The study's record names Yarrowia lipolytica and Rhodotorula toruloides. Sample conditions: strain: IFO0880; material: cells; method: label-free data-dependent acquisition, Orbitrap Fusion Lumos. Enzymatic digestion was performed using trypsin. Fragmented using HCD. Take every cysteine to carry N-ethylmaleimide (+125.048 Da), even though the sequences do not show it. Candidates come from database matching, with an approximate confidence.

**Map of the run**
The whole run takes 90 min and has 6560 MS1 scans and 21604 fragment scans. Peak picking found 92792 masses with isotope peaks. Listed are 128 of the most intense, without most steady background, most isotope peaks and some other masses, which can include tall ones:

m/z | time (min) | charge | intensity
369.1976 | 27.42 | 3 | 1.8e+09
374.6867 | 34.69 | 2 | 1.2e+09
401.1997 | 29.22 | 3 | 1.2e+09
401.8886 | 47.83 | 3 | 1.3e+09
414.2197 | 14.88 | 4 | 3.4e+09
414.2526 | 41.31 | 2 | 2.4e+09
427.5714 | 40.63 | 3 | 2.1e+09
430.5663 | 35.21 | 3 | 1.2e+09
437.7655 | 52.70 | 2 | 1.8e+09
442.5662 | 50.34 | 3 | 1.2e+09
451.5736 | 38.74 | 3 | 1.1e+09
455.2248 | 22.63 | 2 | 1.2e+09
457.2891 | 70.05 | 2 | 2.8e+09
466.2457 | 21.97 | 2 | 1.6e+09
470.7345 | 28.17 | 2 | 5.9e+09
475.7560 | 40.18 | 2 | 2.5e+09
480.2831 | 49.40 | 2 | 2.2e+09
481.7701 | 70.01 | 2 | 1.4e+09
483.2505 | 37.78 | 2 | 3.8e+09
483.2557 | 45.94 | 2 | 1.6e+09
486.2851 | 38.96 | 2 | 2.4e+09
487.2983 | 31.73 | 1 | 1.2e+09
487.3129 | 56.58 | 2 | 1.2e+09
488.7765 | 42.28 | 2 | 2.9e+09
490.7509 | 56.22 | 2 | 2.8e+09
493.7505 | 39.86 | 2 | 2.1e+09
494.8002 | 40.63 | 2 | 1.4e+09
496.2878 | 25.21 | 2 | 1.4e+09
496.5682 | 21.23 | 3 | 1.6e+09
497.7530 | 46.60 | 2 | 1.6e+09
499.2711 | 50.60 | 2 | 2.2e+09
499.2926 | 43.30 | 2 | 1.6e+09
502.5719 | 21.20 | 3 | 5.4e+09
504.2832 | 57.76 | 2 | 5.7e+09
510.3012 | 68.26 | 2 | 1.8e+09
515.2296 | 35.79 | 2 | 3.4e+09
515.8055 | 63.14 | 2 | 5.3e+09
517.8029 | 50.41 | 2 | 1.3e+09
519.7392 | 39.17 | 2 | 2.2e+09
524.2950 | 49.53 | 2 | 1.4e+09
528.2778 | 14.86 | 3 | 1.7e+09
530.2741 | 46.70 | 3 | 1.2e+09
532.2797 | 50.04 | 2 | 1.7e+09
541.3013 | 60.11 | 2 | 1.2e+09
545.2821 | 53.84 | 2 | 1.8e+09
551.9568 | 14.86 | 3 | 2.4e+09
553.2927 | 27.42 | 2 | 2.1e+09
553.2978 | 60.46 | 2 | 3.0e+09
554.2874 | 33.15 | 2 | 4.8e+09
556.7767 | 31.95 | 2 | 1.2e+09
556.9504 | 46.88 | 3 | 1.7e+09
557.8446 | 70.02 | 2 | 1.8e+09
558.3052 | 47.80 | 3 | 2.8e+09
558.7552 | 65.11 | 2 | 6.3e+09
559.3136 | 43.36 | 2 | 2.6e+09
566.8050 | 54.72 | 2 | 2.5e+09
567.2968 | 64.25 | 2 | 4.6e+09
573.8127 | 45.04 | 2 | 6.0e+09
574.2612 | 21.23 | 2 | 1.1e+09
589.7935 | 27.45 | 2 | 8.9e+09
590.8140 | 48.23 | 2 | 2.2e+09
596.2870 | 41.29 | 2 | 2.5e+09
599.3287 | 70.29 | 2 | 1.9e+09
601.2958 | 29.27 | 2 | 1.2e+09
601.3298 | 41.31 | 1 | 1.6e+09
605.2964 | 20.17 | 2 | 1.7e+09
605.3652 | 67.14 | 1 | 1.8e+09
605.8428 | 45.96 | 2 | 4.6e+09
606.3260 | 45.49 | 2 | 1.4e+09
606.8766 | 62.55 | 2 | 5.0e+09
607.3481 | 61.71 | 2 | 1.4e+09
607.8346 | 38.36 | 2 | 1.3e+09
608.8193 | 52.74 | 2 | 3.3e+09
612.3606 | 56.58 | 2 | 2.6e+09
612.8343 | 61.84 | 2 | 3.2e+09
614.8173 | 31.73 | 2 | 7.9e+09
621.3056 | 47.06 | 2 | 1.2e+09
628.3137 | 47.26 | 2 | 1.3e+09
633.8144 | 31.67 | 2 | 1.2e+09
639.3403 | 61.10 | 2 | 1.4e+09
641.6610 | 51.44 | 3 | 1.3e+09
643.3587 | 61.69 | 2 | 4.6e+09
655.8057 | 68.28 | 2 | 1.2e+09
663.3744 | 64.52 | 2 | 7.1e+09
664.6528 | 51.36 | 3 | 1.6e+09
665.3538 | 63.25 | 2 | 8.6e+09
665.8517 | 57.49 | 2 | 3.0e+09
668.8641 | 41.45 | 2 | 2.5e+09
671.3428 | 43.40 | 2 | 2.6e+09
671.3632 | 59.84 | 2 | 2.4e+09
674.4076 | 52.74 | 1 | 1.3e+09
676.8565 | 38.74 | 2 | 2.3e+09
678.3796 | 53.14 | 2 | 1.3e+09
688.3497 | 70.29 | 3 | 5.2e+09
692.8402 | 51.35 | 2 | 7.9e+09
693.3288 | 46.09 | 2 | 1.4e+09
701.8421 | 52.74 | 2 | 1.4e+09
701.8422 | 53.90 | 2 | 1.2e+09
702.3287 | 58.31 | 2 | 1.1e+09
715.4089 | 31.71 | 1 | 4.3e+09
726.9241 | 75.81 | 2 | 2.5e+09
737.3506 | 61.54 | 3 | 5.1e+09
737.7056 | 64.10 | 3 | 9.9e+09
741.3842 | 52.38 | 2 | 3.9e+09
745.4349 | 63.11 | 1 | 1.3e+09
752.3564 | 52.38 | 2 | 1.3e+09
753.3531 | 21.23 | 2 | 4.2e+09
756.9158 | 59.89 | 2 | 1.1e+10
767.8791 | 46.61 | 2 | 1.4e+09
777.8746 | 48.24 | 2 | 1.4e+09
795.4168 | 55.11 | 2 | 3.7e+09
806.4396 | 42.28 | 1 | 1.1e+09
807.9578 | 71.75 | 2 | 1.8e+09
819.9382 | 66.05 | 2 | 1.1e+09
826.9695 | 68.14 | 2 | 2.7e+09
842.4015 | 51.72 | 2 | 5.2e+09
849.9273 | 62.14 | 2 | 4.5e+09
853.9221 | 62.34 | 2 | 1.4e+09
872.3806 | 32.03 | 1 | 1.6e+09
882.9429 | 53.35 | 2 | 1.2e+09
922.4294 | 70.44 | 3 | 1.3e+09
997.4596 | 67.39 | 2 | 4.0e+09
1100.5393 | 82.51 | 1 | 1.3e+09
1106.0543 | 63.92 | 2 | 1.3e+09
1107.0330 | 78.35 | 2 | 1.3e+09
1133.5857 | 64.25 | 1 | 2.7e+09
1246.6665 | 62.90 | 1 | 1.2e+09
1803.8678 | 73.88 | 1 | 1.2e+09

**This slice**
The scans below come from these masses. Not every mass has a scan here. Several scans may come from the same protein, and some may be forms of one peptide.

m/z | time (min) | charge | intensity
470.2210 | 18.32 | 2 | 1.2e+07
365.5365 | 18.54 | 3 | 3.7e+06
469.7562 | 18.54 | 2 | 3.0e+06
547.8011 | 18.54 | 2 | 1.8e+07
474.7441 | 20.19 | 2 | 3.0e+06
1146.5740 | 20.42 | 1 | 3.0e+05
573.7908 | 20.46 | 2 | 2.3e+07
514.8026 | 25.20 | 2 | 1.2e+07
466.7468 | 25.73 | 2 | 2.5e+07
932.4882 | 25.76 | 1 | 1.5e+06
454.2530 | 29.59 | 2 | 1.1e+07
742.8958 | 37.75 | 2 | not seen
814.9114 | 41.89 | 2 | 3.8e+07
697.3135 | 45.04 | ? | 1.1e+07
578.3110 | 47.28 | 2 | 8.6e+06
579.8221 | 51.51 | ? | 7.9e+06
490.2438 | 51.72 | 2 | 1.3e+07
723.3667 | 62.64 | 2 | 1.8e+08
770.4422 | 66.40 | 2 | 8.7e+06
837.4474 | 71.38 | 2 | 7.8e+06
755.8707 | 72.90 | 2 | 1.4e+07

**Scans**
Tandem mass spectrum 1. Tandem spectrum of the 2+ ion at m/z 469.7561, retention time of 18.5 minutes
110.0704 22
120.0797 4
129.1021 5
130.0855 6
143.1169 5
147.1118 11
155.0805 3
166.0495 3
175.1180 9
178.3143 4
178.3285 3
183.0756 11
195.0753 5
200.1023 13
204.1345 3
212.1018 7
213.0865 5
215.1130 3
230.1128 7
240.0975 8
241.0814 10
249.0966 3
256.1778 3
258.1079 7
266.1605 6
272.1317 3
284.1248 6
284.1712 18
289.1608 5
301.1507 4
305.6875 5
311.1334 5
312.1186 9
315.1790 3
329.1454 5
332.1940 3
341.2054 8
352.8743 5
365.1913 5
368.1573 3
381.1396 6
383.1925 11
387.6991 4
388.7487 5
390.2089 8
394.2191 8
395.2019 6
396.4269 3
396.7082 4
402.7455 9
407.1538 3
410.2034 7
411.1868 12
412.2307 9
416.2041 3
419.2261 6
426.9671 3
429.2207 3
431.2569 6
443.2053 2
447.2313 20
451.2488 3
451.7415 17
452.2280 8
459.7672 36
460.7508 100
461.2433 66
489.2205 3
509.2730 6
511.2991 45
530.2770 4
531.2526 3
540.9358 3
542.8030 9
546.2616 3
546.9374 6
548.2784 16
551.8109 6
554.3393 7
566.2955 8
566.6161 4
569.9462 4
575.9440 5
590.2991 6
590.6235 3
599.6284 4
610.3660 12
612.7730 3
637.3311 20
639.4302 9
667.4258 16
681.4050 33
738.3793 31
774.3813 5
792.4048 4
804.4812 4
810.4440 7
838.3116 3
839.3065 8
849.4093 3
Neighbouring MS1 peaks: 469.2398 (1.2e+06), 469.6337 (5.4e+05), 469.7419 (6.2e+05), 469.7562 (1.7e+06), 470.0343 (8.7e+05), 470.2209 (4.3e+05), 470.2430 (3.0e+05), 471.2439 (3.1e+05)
Peptide matches:
1. QEAVVQHK | 0.99
Source protein: MoaB/Mog domain-containing protein (AAT19DRAFT_9166, A0A2T0AJB2)
Peak identities: Imm-H = 110.0704 | y1-H2O = 129.1021 | y1-NH3 = 130.0855 | y1 = 147.1118 | a2 = 230.1128 | b2-H2O = 240.0975 | b2-NH3 = 241.0814 | b2 = 258.1079 | y2-H2O = 266.1605 | y2 = 284.1712 | a3 = 301.1507 | y5^2 = 305.6875 | b3-H2O = 311.1334 | b3-NH3 = 312.1186 | b3 = 329.1454 | y6^2 = 341.2054 | internal VQH = 365.1913 | b7-H2O^2 = 387.6991 | y3-H2O = 394.2191 | y3-NH3 = 395.2019 | b7^2 = 396.7082 | b4-H2O = 410.2034 | b4-NH3 = 411.1868 | y3 = 412.2307 | parent-H2O^2 = 460.7508 | parent-NH3^2 = 461.2433 | b5-H2O = 509.2730 | y4 = 511.2991 | y5 = 610.3660 | b6-H2O = 637.3311 | y6 = 681.4050 | b7-H2O = 774.3813 | b7 = 792.4048 | y7 = 810.4440

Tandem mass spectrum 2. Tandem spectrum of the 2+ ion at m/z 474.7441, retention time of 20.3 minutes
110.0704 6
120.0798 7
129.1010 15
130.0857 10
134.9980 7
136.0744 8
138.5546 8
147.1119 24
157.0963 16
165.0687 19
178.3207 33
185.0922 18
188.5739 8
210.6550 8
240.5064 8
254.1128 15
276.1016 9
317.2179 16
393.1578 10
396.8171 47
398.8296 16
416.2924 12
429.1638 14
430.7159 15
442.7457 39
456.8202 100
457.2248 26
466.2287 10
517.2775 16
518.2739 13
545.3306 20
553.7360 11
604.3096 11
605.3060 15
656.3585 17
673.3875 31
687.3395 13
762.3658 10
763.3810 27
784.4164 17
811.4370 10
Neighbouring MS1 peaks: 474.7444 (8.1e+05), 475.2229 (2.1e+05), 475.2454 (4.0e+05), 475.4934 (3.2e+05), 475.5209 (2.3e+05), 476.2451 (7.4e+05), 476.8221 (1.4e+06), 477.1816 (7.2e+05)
Peptide matches:
1. M[+15.9949]QQEVGIK | 0.99
Source protein: UROD/MetE-like protein (AAT19DRAFT_12876, A0A2T0AD07)
Peak identities: y1-H2O = 129.1010 | y1-NH3 = 130.0857 | y1 = 147.1119 | b2 = 276.1016 | y3 = 317.2179 | y4 = 416.2924 | parent-CH4SO^2 = 442.7457 | parent-NH3^2 = 466.2287 | y5 = 545.3306 | y6-NH3 = 656.3585 | y6 = 673.3875 | y7-NH3 = 784.4164

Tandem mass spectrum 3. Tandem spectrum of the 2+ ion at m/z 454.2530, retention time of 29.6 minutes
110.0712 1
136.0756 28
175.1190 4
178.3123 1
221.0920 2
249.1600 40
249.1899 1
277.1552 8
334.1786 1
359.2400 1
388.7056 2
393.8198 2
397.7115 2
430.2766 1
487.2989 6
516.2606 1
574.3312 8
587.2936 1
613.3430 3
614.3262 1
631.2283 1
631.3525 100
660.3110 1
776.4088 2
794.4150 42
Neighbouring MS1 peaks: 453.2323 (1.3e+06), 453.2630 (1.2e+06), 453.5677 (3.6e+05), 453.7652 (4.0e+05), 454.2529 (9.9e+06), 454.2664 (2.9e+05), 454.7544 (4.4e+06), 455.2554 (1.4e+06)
Peptide matches:
1. IYGSGAALR | 0.99
Source protein: Replication factor C subunit 3 (FGENESH: predicted gene_5.155, A0A0K3CAH1)
Peak identities: Imm-Y = 136.0756 | y1 = 175.1190 | internal YG = 221.0920 | a2 = 249.1600 | b2 = 277.1552 | b3 = 334.1786 | y3 = 359.2400 | y8-H2O^2 = 388.7056 | y8^2 = 397.7115 | y4 = 430.2766 | y5 = 487.2989 | y6 = 574.3312 | y7-H2O = 613.3430 | y7-NH3 = 614.3262 | y7 = 631.3525 | y8-H2O = 776.4088 | y8 = 794.4150

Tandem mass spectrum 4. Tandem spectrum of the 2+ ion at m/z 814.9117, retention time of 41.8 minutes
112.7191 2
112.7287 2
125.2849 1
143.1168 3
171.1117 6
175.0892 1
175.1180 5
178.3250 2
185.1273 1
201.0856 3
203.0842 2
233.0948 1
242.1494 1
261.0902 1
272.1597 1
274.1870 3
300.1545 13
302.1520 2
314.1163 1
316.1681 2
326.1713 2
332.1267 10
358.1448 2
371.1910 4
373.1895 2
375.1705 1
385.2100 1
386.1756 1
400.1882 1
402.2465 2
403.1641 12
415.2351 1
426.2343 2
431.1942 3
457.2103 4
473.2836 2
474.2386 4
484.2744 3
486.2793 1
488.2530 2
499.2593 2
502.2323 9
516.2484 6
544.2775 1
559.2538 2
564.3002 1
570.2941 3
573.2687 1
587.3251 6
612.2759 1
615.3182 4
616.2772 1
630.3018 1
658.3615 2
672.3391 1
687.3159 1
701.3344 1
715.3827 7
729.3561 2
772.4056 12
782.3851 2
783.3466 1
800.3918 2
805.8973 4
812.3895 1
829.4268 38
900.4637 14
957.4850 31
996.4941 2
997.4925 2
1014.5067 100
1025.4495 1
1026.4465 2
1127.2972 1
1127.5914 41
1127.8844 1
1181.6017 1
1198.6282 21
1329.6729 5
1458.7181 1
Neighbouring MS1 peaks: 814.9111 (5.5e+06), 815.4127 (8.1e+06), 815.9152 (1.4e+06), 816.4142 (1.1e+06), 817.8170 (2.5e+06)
Peptide matches:
1. VAEMALGGAGGGANAQVR | 0.99
Source protein: BY PROTMAP: gi|472587362|gb|EMS24861.1| cellular morphogenesis-related protein [Rhodosporidium toruloides NP11] gi|647401291|emb|CDR47422.1| RHTO0S14e03532g1_1 [Rhodosporidium toruloides] (FGENESH: predicted gene_2.645, A0A0K3CAP3)
Peak identities: a2 = 143.1168 | b2 = 171.1117 | internal MA-CO = 175.0892 | y1 = 175.1180 | internal AL = 185.1273 | internal AE = 201.0856 | internal MA = 203.0842 | internal EM-CO = 233.0948 | internal ALG = 242.1494 | internal EM = 261.0902 | a3 = 272.1597 | y2 = 274.1870 | b3 = 300.1545 | internal AEM-H2O = 314.1163 | internal MAL = 316.1681 | internal AEM = 332.1267 | internal MALG = 373.1895 | y3 = 402.2465 | internal AEMA = 403.1641 | b4 = 431.1942 | y4 = 473.2836 | a5 = 474.2386 | b5 = 502.2323 | y13^2 = 564.3002 | y5-NH3 = 570.2941 | y5 = 587.3251 | b6 = 615.3182 | y6 = 658.3615 | b7 = 672.3391 | y7 = 715.3827 | b8 = 729.3561 | y8 = 772.4056 | b9-H2O = 782.3851 | b9 = 800.3918 | parent-H2O^2 = 805.8973 | y9 = 829.4268 | y10 = 900.4637 | y11 = 957.4850 | y12 = 1014.5067 | y13 = 1127.5914 | y14-NH3 = 1181.6017 | y14 = 1198.6282 | y15 = 1329.6729 | y16 = 1458.7181

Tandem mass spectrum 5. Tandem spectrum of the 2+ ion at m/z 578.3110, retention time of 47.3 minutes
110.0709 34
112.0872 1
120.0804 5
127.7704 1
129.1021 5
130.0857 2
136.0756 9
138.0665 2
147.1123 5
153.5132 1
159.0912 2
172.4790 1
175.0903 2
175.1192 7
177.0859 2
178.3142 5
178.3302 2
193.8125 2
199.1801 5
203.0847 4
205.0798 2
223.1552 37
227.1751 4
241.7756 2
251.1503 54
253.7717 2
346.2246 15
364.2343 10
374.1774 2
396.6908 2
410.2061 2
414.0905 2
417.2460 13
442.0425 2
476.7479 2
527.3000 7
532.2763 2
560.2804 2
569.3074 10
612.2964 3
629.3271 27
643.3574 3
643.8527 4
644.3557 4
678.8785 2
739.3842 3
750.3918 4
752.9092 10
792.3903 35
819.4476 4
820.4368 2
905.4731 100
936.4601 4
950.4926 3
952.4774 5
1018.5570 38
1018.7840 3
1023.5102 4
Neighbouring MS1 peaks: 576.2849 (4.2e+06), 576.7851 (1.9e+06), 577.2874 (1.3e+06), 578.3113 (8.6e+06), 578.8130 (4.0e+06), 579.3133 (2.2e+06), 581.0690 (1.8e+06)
Peptide matches:
1. HLLYPDIER | 0.99
Source protein: Malic enzyme (AAT19DRAFT_12761, A0A2T0ACK8)
Peak identities: Imm-H = 110.0709 | Imm-R-NH3 = 112.0872 | Imm-Y = 136.0756 | y1 = 175.1192 | internal LL-CO = 199.1801 | a2 = 223.1552 | internal LL = 227.1751 | b2 = 251.1503 | b3-H2O = 346.2246 | b3 = 364.2343 | y3 = 417.2460 | b4 = 527.3000 | y4 = 532.2763 | parent-H2O^2 = 569.3074 | y5-NH3 = 612.2964 | y5 = 629.3271 | b6 = 739.3842 | y6 = 792.3903 | y7 = 905.4731 | y8 = 1018.5570

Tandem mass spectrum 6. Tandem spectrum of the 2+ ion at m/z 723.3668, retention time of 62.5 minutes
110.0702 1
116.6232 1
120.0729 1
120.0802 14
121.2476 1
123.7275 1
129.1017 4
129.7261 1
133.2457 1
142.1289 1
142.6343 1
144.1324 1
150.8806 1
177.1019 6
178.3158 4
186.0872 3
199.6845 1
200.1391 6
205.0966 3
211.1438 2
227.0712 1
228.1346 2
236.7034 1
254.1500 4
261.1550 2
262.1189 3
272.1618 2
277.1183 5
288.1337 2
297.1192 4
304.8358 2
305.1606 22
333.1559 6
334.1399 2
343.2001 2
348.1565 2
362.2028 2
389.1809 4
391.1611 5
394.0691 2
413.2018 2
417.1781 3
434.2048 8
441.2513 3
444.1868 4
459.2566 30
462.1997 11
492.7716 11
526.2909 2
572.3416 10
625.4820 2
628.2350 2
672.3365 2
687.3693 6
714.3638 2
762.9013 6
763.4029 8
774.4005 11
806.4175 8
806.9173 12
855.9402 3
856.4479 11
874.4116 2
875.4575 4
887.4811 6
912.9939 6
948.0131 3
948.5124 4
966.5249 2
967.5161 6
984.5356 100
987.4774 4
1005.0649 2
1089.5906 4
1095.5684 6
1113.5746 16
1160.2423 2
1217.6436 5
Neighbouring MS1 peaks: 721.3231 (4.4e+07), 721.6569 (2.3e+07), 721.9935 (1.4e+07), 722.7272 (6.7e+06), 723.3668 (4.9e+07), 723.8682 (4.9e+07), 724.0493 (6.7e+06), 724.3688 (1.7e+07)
Peptide matches:
1. AGGFEPLSDLPTNK | 0.99
Source protein: UROD/MetE-like protein (AAT19DRAFT_12876, A0A2T0AD07)
Peak identities: Imm-F = 120.0802 | y1-H2O = 129.1017 | internal GF-CO = 177.1019 | b3 = 186.0872 | internal GF = 205.0966 | internal PL = 211.1438 | y2 = 261.1550 | internal GGF = 262.1189 | internal FE = 277.1183 | a4 = 305.1606 | b4 = 333.1559 | internal GFE = 334.1399 | y3 = 362.2028 | internal GGFE = 391.1611 | internal PLSD = 413.2018 | a5 = 434.2048 | y4-H2O = 441.2513 | b5-H2O = 444.1868 | y4 = 459.2566 | b5 = 462.1997 | y9^2 = 492.7716 | internal PLSDL = 526.2909 | y5 = 572.3416 | b7 = 672.3365 | y6 = 687.3693 | parent-H2O^2 = 714.3638 | y7 = 774.4005 | y8 = 887.4811 | y9-H2O = 966.5249 | y9-NH3 = 967.5161 | y9 = 984.5356 | b10 = 987.4774 | y10-H2O = 1095.5684 | y10 = 1113.5746

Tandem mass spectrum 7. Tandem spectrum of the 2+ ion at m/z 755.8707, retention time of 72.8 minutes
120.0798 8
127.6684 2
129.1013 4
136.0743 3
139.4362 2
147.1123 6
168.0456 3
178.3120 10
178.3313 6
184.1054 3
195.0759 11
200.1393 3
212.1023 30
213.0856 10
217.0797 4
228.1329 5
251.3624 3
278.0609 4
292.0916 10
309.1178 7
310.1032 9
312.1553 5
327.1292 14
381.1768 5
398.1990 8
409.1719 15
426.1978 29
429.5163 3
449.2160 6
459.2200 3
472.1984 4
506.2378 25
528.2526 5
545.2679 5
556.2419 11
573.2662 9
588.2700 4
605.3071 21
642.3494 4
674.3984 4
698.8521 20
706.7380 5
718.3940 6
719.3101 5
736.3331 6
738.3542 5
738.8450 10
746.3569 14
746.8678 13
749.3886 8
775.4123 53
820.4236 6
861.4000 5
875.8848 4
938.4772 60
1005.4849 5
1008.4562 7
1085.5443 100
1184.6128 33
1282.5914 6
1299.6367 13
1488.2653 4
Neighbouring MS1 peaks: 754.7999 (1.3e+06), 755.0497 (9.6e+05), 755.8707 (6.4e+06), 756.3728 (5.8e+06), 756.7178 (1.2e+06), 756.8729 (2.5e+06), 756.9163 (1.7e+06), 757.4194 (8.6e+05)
Peptide matches:
1. NPDVFYGLVGGNMK | 0.99
Source protein: Malic enzyme (AAT19DRAFT_12761, A0A2T0ACK8)
Peak identities: Imm-F = 120.0798 | y1-H2O = 129.1013 | Imm-Y = 136.0743 | y1 = 147.1123 | a2 = 184.1054 | b2-NH3 = 195.0759 | b2 = 212.1023 | internal PD = 213.0856 | b3-H2O = 309.1178 | b3-NH3 = 310.1032 | internal PDV = 312.1553 | b3 = 327.1292 | b4-NH3 = 409.1719 | b4 = 426.1978 | y4 = 449.2160 | internal PDVF = 459.2200 | y5 = 506.2378 | a5 = 545.2679 | b5-NH3 = 556.2419 | b5 = 573.2662 | y6 = 605.3071 | y13^2 = 698.8521 | y7 = 718.3940 | b6-NH3 = 719.3101 | b6 = 736.3331 | parent-H2O^2 = 746.8678 | y8 = 775.4123 | y9 = 938.4772 | y10 = 1085.5443 | y11 = 1184.6128 | y12 = 1299.6367

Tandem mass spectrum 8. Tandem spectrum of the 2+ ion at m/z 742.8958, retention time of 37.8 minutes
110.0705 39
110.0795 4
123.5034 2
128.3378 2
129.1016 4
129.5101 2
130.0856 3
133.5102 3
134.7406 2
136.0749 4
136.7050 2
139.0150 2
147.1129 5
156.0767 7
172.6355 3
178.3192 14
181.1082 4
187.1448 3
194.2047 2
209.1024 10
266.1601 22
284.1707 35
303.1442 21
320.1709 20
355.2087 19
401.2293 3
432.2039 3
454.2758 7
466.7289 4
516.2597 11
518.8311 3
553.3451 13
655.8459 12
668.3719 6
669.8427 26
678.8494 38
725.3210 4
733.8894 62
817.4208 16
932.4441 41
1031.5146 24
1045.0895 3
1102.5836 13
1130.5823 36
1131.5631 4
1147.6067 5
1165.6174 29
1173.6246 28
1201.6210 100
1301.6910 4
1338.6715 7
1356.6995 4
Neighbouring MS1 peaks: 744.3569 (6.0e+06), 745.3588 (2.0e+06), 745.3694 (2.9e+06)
Peptide matches:
1. YRPATLDDVVAHK | 0.99
Source protein: Replication factor C subunit 3 (FGENESH: predicted gene_5.155, A0A0K3CAH1)
Peak identities: Imm-H = 110.0705 | y1-H2O = 129.1016 | y1-NH3 = 130.0856 | Imm-Y = 136.0749 | y1 = 147.1129 | internal AH-CO = 181.1082 | internal AH = 209.1024 | y2-H2O = 266.1601 | y2 = 284.1707 | b2-NH3 = 303.1442 | b2 = 320.1709 | y3 = 355.2087 | y4 = 454.2758 | b8^2 = 466.7289 | b9^2 = 516.2597 | y5 = 553.3451 | y6 = 668.3719 | b12^2 = 669.8427 | parent-H2O^2 = 733.8894 | b7 = 817.4208 | b8 = 932.4441 | b9 = 1031.5146 | a10 = 1102.5836 | b10 = 1130.5823 | y11-H2O = 1147.6067 | y11 = 1165.6174 | a11 = 1173.6246 | b11 = 1201.6210 | b12 = 1338.6715

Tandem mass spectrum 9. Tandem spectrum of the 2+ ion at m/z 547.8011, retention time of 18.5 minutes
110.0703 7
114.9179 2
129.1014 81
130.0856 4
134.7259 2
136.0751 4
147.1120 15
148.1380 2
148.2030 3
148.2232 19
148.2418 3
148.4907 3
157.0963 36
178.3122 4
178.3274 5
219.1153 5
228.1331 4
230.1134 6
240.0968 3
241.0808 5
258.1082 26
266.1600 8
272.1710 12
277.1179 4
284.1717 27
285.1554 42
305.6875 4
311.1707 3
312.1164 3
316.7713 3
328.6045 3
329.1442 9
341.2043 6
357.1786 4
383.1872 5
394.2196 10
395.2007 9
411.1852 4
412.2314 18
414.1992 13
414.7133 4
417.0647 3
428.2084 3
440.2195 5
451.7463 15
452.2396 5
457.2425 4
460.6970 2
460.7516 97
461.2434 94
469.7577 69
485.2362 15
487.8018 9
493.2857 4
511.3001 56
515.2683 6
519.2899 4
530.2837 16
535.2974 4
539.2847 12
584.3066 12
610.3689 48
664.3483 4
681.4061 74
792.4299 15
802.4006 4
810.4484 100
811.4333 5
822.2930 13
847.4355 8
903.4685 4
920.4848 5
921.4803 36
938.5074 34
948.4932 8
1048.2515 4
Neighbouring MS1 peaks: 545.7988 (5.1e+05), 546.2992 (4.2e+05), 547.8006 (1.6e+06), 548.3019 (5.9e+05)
Against scan 1, this peptide measures about 156.09 Da heavier. The two peak together, so the shorter may have broken off the longer in the ion source. Shared peaks include scan 1's y2, y3, y4, y5, y5^2, y6, y6^2 and y7. Shifted by that mass: scan 1's b2 to 414.1992 (b4 here), b3 to 485.2362 (b5 here), b7 to 948.4932 (b9 here).
Peptide matches:
1. GVQEAVVQHK | 0.99
Source protein: MoaB/Mog domain-containing protein (AAT19DRAFT_9166, A0A2T0AJB2)
Peak identities: Imm-H = 110.0703 | a2 = 129.1014 | y1-NH3 = 130.0856 | y1 = 147.1120 | b2 = 157.0963 | internal VQ = 228.1331 | internal QE-CO = 230.1134 | internal QE-H2O = 240.0968 | internal QE = 258.1082 | y2-H2O = 266.1600 | y2 = 284.1717 | b3 = 285.1554 | y5^2 = 305.6875 | internal QEA = 329.1442 | y6^2 = 341.2043 | internal VQE = 357.1786 | y3-H2O = 394.2196 | y3-NH3 = 395.2007 | y3 = 412.2314 | b4 = 414.1992 | a5 = 457.2425 | y8-H2O^2 = 460.7516 | y8-NH3^2 = 461.2434 | y8^2 = 469.7577 | b5 = 485.2362 | y4-H2O = 493.2857 | y4 = 511.3001 | y9^2 = 519.2899 | parent-NH3^2 = 539.2847 | b6 = 584.3066 | y5 = 610.3689 | y6 = 681.4061 | y7 = 810.4484 | b8 = 811.4333 | y8-NH3 = 921.4803 | y8 = 938.5074 | b9 = 948.4932

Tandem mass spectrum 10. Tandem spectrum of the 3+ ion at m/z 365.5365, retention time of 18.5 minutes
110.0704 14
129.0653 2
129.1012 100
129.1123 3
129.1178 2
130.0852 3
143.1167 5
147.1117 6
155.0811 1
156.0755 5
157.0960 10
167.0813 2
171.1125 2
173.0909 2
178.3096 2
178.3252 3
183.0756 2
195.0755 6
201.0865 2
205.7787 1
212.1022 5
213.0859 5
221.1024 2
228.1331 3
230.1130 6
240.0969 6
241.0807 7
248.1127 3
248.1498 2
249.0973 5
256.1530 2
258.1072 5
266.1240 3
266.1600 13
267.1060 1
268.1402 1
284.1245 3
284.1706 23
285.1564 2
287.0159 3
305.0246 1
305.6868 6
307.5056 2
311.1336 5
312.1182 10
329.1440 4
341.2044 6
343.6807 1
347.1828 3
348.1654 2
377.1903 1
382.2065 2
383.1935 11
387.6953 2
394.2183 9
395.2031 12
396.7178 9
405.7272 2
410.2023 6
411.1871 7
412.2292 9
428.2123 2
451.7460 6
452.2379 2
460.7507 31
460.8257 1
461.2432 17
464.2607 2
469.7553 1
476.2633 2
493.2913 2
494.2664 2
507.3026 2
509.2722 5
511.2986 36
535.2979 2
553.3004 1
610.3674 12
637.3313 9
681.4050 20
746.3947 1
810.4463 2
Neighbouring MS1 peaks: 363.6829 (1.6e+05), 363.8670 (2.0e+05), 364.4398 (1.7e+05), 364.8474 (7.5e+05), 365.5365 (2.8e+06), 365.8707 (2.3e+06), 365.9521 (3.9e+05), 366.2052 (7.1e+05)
The same neutral mass as scan 9, at another charge and at about the same time. The peaks in common include scan 9's y3, y4, y5, y5^2, y6, y6^2, y7 and y8^2.
Peptide matches:
1. GVQEAVVQHK | 0.99
Source protein: MoaB/Mog domain-containing protein (AAT19DRAFT_9166, A0A2T0AJB2)
Peak identities: Imm-H = 110.0704 | a2 = 129.1012 | y1-NH3 = 130.0852 | internal AV-CO = 143.1167 | y1 = 147.1117 | b2 = 157.0960 | internal AV = 171.1125 | internal EA-CO = 173.0909 | internal EA-H2O = 183.0756 | internal EA = 201.0865 | internal VQ = 228.1331 | internal QE-CO = 230.1130 | internal QE-H2O = 240.0969 | y4^2 = 256.1530 | internal QE = 258.1072 | internal QH = 266.1240 | y2-H2O = 266.1600 | y2 = 284.1706 | b3 = 285.1564 | y5^2 = 305.6868 | internal QEA-H2O = 311.1336 | internal QEA = 329.1440 | y6^2 = 341.2044 | y3-H2O = 394.2183 | y3-NH3 = 395.2031 | y7-H2O^2 = 396.7178 | y7^2 = 405.7272 | y3 = 412.2292 | internal VQEA = 428.2123 | y8-H2O^2 = 460.7507 | y8-NH3^2 = 461.2432 | internal VVQH = 464.2607 | y8^2 = 469.7553 | y4-H2O = 493.2913 | y4-NH3 = 494.2664 | y4 = 511.2986 | y5 = 610.3674 | y6 = 681.4050 | y7 = 810.4463

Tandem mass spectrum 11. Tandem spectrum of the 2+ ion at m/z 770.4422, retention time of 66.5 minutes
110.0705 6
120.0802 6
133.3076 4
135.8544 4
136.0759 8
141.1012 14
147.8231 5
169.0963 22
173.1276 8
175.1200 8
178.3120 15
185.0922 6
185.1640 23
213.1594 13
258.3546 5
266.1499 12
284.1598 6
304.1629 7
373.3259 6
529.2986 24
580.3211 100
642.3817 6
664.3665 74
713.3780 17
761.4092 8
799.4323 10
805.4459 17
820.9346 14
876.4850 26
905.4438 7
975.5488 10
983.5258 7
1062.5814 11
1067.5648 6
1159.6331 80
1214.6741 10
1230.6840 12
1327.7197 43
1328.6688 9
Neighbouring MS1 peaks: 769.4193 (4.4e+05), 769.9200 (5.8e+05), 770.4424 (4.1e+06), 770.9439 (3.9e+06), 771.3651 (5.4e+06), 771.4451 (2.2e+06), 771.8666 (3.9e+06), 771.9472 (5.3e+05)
Peptide matches:
1. VLPAPSVAYIPSPTK | 0.99
Source protein: Integral peroxisomal membrane peroxin-domain containing protein (AAT19DRAFT_11817, A0A2S9ZVL8)
Peak identities: Imm-Y = 136.0759 | internal PA-CO = 141.1012 | internal PA = 169.0963 | internal PS = 185.0922 | a2 = 185.1640 | b2 = 213.1594 | internal PAP = 266.1499 | internal PSV = 284.1598 | y5 = 529.2986 | y11^2 = 580.3211 | y6 = 642.3817 | y13^2 = 664.3665 | y7 = 805.4459 | y8 = 876.4850 | y9 = 975.5488 | y10 = 1062.5814 | y11 = 1159.6331 | y13 = 1327.7197

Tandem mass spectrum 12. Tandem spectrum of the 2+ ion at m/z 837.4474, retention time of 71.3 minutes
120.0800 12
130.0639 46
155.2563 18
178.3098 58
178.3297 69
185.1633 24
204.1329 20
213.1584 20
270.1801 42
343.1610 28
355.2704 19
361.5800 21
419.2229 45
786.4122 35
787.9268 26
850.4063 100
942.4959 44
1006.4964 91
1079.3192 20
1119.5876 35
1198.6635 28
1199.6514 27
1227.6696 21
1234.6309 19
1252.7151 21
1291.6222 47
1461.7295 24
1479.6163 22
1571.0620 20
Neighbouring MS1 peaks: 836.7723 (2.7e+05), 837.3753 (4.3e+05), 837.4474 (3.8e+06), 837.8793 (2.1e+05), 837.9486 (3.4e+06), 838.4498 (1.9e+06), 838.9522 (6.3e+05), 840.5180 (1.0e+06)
Peptide matches:
1. VLGLGDLGVGGM[+15.9949]GISQGK | 0.99
Source protein: Malic enzyme (AAT19DRAFT_12761, A0A2T0ACK8)
Peak identities: a2 = 185.1633 | y2 = 204.1329 | b2 = 213.1584 | b3 = 270.1801 | internal GLGD = 343.1610 | y4 = 419.2229 | y9-CH4SO = 786.4122 | y9 = 850.4063 | y11-CH4SO = 942.4959 | y11 = 1006.4964 | y12 = 1119.5876 | y14 = 1291.6222 | y16 = 1461.7295

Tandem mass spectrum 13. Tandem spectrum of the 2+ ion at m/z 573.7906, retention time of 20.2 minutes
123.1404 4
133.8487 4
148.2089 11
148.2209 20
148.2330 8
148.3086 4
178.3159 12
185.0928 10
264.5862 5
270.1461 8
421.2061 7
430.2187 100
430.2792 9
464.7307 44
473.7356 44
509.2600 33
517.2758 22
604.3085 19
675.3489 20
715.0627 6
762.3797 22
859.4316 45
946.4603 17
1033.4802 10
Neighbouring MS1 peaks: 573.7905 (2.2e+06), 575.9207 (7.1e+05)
Peptide matches:
1. LSSPSASPSASR | 0.99
Source protein: BY PROTMAP: gi|472587362|gb|EMS24861.1| cellular morphogenesis-related protein [Rhodosporidium toruloides NP11] gi|647401291|emb|CDR47422.1| RHTO0S14e03532g1_1 [Rhodosporidium toruloides] (FGENESH: predicted gene_2.645, A0A0K3CAP3)
Peak identities: internal SP = 185.0928 | b3-H2O = 270.1461 | y9^2 = 430.2187 | y10-H2O^2 = 464.7307 | y10^2 = 473.7356 | y5 = 517.2758 | y6 = 604.3085 | y7 = 675.3489 | y8 = 762.3797 | y9 = 859.4316 | y10 = 946.4603

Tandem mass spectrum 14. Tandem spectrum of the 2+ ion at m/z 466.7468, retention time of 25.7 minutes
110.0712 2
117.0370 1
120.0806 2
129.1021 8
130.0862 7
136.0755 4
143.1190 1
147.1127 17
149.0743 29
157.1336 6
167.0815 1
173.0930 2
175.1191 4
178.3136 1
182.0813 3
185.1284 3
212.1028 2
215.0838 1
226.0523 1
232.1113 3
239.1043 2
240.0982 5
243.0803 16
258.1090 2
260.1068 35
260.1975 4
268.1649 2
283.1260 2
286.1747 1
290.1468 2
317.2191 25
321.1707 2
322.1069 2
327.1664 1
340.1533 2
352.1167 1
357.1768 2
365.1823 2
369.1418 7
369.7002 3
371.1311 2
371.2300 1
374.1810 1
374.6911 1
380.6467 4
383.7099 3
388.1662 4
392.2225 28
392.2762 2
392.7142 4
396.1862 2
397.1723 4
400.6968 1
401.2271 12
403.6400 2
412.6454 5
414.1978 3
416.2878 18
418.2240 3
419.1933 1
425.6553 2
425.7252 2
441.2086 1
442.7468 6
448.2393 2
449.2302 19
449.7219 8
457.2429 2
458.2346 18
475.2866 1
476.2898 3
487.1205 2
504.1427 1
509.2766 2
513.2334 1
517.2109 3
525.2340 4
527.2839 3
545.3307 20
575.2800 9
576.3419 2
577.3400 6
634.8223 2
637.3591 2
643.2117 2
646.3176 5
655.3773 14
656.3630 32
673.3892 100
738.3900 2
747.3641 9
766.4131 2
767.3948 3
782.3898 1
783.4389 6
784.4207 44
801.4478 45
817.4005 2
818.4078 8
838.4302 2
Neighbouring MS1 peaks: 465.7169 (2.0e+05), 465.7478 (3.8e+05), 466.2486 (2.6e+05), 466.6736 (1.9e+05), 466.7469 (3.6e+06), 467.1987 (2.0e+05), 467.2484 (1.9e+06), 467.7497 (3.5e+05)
Relative to scan 2, the neutral mass is about 15.99 Da lighter. Shared peaks include scan 2's y1, y3, y4, y5 and y6. Moved by the same mass: that scan's b2 to 260.1068.
Peptide matches:
1. MQQEVGIK | 0.99
Source protein: UROD/MetE-like protein (AAT19DRAFT_12876, A0A2T0AD07)
Peak identities: y1-H2O = 129.1021 | y1-NH3 = 130.0862 | y1 = 147.1127 | a2 = 232.1113 | internal QE-H2O = 240.0982 | b2-NH3 = 243.0803 | internal QE = 258.1090 | b2 = 260.1068 | y2 = 260.1975 | y3 = 317.2191 | internal QEV = 357.1768 | b3 = 388.1662 | y7-H2O^2 = 392.2225 | y7-NH3^2 = 392.7142 | y7^2 = 401.2271 | internal QEVG = 414.1978 | y4 = 416.2878 | parent-NH3^2 = 458.2346 | b4 = 517.2109 | y5 = 545.3307 | y6-H2O = 655.3773 | y6-NH3 = 656.3630 | y6 = 673.3892 | y7-H2O = 783.4389 | y7-NH3 = 784.4207 | y7 = 801.4478

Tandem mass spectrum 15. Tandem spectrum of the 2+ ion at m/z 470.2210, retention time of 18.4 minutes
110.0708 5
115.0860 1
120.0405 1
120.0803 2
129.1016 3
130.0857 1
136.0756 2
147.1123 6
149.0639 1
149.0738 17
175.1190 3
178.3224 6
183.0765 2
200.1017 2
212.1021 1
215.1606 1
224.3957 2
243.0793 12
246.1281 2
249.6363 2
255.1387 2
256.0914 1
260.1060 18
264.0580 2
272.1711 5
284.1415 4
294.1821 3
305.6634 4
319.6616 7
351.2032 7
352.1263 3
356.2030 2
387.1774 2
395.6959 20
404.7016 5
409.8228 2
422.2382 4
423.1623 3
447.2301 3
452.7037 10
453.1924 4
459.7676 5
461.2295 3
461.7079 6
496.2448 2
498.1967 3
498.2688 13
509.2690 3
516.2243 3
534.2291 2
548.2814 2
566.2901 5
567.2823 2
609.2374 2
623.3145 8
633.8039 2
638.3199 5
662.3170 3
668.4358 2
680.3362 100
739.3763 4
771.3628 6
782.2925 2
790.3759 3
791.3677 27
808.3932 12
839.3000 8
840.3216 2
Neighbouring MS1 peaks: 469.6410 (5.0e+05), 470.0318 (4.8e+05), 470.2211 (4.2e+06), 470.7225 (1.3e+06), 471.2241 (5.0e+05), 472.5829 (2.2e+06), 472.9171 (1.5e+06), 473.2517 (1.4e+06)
Peptide matches:
1. MQGGGSAGFK | 0.99
Source protein: Replication factor C subunit 3 (FGENESH: predicted gene_5.155, A0A0K3CAH1)
Peak identities: Imm-F = 120.0803 | y1-H2O = 129.1016 | y1-NH3 = 130.0857 | y1 = 147.1123 | b2-NH3 = 243.0793 | y5^2 = 255.1387 | b2 = 260.1060 | y2 = 294.1821 | y3 = 351.2032 | y9-H2O^2 = 395.6959 | y9^2 = 404.7016 | y4 = 422.2382 | parent-NH3^2 = 461.7079 | y5 = 509.2690 | y6-H2O = 548.2814 | y6 = 566.2901 | y7 = 623.3145 | y8-H2O = 662.3170 | y8 = 680.3362 | y9-H2O = 790.3759 | y9-NH3 = 791.3677 | y9 = 808.3932

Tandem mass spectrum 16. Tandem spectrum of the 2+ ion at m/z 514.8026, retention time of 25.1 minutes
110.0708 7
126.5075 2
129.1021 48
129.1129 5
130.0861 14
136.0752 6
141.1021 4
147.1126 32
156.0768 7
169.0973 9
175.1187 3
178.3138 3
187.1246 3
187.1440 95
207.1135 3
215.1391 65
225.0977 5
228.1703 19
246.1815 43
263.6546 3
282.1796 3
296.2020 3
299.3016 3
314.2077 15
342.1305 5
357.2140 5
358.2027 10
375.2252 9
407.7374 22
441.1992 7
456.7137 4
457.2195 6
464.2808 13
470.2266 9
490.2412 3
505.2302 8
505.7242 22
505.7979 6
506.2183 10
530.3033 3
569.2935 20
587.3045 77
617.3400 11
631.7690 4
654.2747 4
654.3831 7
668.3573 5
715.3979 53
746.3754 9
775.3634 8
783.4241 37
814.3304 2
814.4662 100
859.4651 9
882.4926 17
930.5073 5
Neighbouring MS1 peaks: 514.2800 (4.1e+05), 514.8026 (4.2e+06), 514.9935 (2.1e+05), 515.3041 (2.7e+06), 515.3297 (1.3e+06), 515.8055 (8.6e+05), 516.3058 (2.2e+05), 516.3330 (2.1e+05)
Peptide matches:
1. TLVKPDEVK | 0.98
Source protein: UROD/MetE-like protein (AAT19DRAFT_12876, A0A2T0AD07)
Peak identities: y1-H2O = 129.1021 | y1-NH3 = 130.0861 | y1 = 147.1126 | a2 = 187.1440 | b2 = 215.1391 | y2-H2O = 228.1703 | y2 = 246.1815 | b3 = 314.2077 | internal PDE = 342.1305 | y3-H2O = 357.2140 | y6^2 = 358.2027 | y3 = 375.2252 | y7^2 = 407.7374 | internal PDEV = 441.1992 | y8^2 = 464.2808 | internal KPDE = 470.2266 | parent-H2O^2 = 505.7979 | y5-H2O = 569.2935 | y5 = 587.3045 | b6 = 654.3831 | y6 = 715.3979 | b7 = 783.4241 | y7 = 814.4662 | b8 = 882.4926

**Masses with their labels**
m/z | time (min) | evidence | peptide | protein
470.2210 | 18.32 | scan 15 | MQGGGSAGFK | Replication factor C subunit 3 (A0A0K3CAH1)
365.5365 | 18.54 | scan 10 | GVQEAVVQHK | MoaB/Mog domain-containing protein (A0A2T0AJB2)
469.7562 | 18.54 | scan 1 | QEAVVQHK | MoaB/Mog domain-containing protein (A0A2T0AJB2)
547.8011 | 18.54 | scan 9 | GVQEAVVQHK | MoaB/Mog domain-containing protein (A0A2T0AJB2)
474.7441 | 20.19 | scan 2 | M[+15.9949]QQEVGIK | UROD/MetE-like protein (A0A2T0AD07)
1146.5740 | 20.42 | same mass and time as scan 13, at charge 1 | LSSPSASPSASR | BY PROTMAP: gi|472587362|gb|EMS24861.1| cellular morphogenesis-related protein [Rhodosporidium toruloides NP11] gi|647401291|emb|CDR47422.1| RHTO0S14e03532g1_1 [Rhodosporidium toruloides] (A0A0K3CAP3)
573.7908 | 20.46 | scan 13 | LSSPSASPSASR | BY PROTMAP: gi|472587362|gb|EMS24861.1| cellular morphogenesis-related protein [Rhodosporidium toruloides NP11] gi|647401291|emb|CDR47422.1| RHTO0S14e03532g1_1 [Rhodosporidium toruloides] (A0A0K3CAP3)
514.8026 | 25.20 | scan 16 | TLVKPDEVK | UROD/MetE-like protein (A0A2T0AD07)
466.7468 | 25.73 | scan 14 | MQQEVGIK | UROD/MetE-like protein (A0A2T0AD07)
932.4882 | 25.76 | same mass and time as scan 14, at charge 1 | MQQEVGIK | UROD/MetE-like protein (A0A2T0AD07)
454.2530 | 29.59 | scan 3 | IYGSGAALR | Replication factor C subunit 3 (A0A0K3CAH1)
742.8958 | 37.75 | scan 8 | YRPATLDDVVAHK | Replication factor C subunit 3 (A0A0K3CAH1)
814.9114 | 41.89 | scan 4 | VAEMALGGAGGGANAQVR | BY PROTMAP: gi|472587362|gb|EMS24861.1| cellular morphogenesis-related protein [Rhodosporidium toruloides NP11] gi|647401291|emb|CDR47422.1| RHTO0S14e03532g1_1 [Rhodosporidium toruloides] (A0A0K3CAP3)
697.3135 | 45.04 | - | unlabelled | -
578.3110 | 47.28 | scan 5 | HLLYPDIER | Malic enzyme (A0A2T0ACK8)
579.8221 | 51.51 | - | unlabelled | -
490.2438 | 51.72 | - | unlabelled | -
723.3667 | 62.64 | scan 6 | AGGFEPLSDLPTNK | UROD/MetE-like protein (A0A2T0AD07)
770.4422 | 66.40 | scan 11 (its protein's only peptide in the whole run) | VLPAPSVAYIPSPTK | Integral peroxisomal membrane peroxin-domain containing protein (A0A2S9ZVL8) (rests on one peptide)
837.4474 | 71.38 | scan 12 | VLGLGDLGVGGM[+15.9949]GISQGK | Malic enzyme (A0A2T0ACK8)
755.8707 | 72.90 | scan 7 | NPDVFYGLVGGNMK | Malic enzyme (A0A2T0ACK8)

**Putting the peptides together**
- Scans 1, 9 and 10: 2 peptides of MoaB/Mog domain-containing protein (AAT19DRAFT_9166, A0A2T0AJB2). These scans cover residues 186-195 of its 687 residues.
- Scans 2, 6, 14 and 16: 3 peptides of UROD/MetE-like protein (AAT19DRAFT_12876, A0A2T0AD07). These scans cover residues 54-61, 139-147 and 297-310 of its 396 residues.
- Scans 3, 8 and 15: 3 peptides of Replication factor C subunit 3 (FGENESH: predicted gene_5.155, A0A0K3CAH1). These scans cover residues 42-54, 93-101 and 130-139 of its 357 residues.
- Scans 4 and 13: 2 peptides of BY PROTMAP: gi|472587362|gb|EMS24861.1| cellular morphogenesis-related protein [Rhodosporidium toruloides NP11] gi|647401291|emb|CDR47422.1| RHTO0S14e03532g1_1 [Rhodosporidium toruloides] (FGENESH: predicted gene_2.645, A0A0K3CAP3). These scans cover residues 114-131 and 415-426 of its 1095 residues.
- Scans 5, 7 and 12: 3 peptides of Malic enzyme (AAT19DRAFT_12761, A0A2T0ACK8). These scans cover residues 54-67, 139-156 and 503-511 of its 566 residues.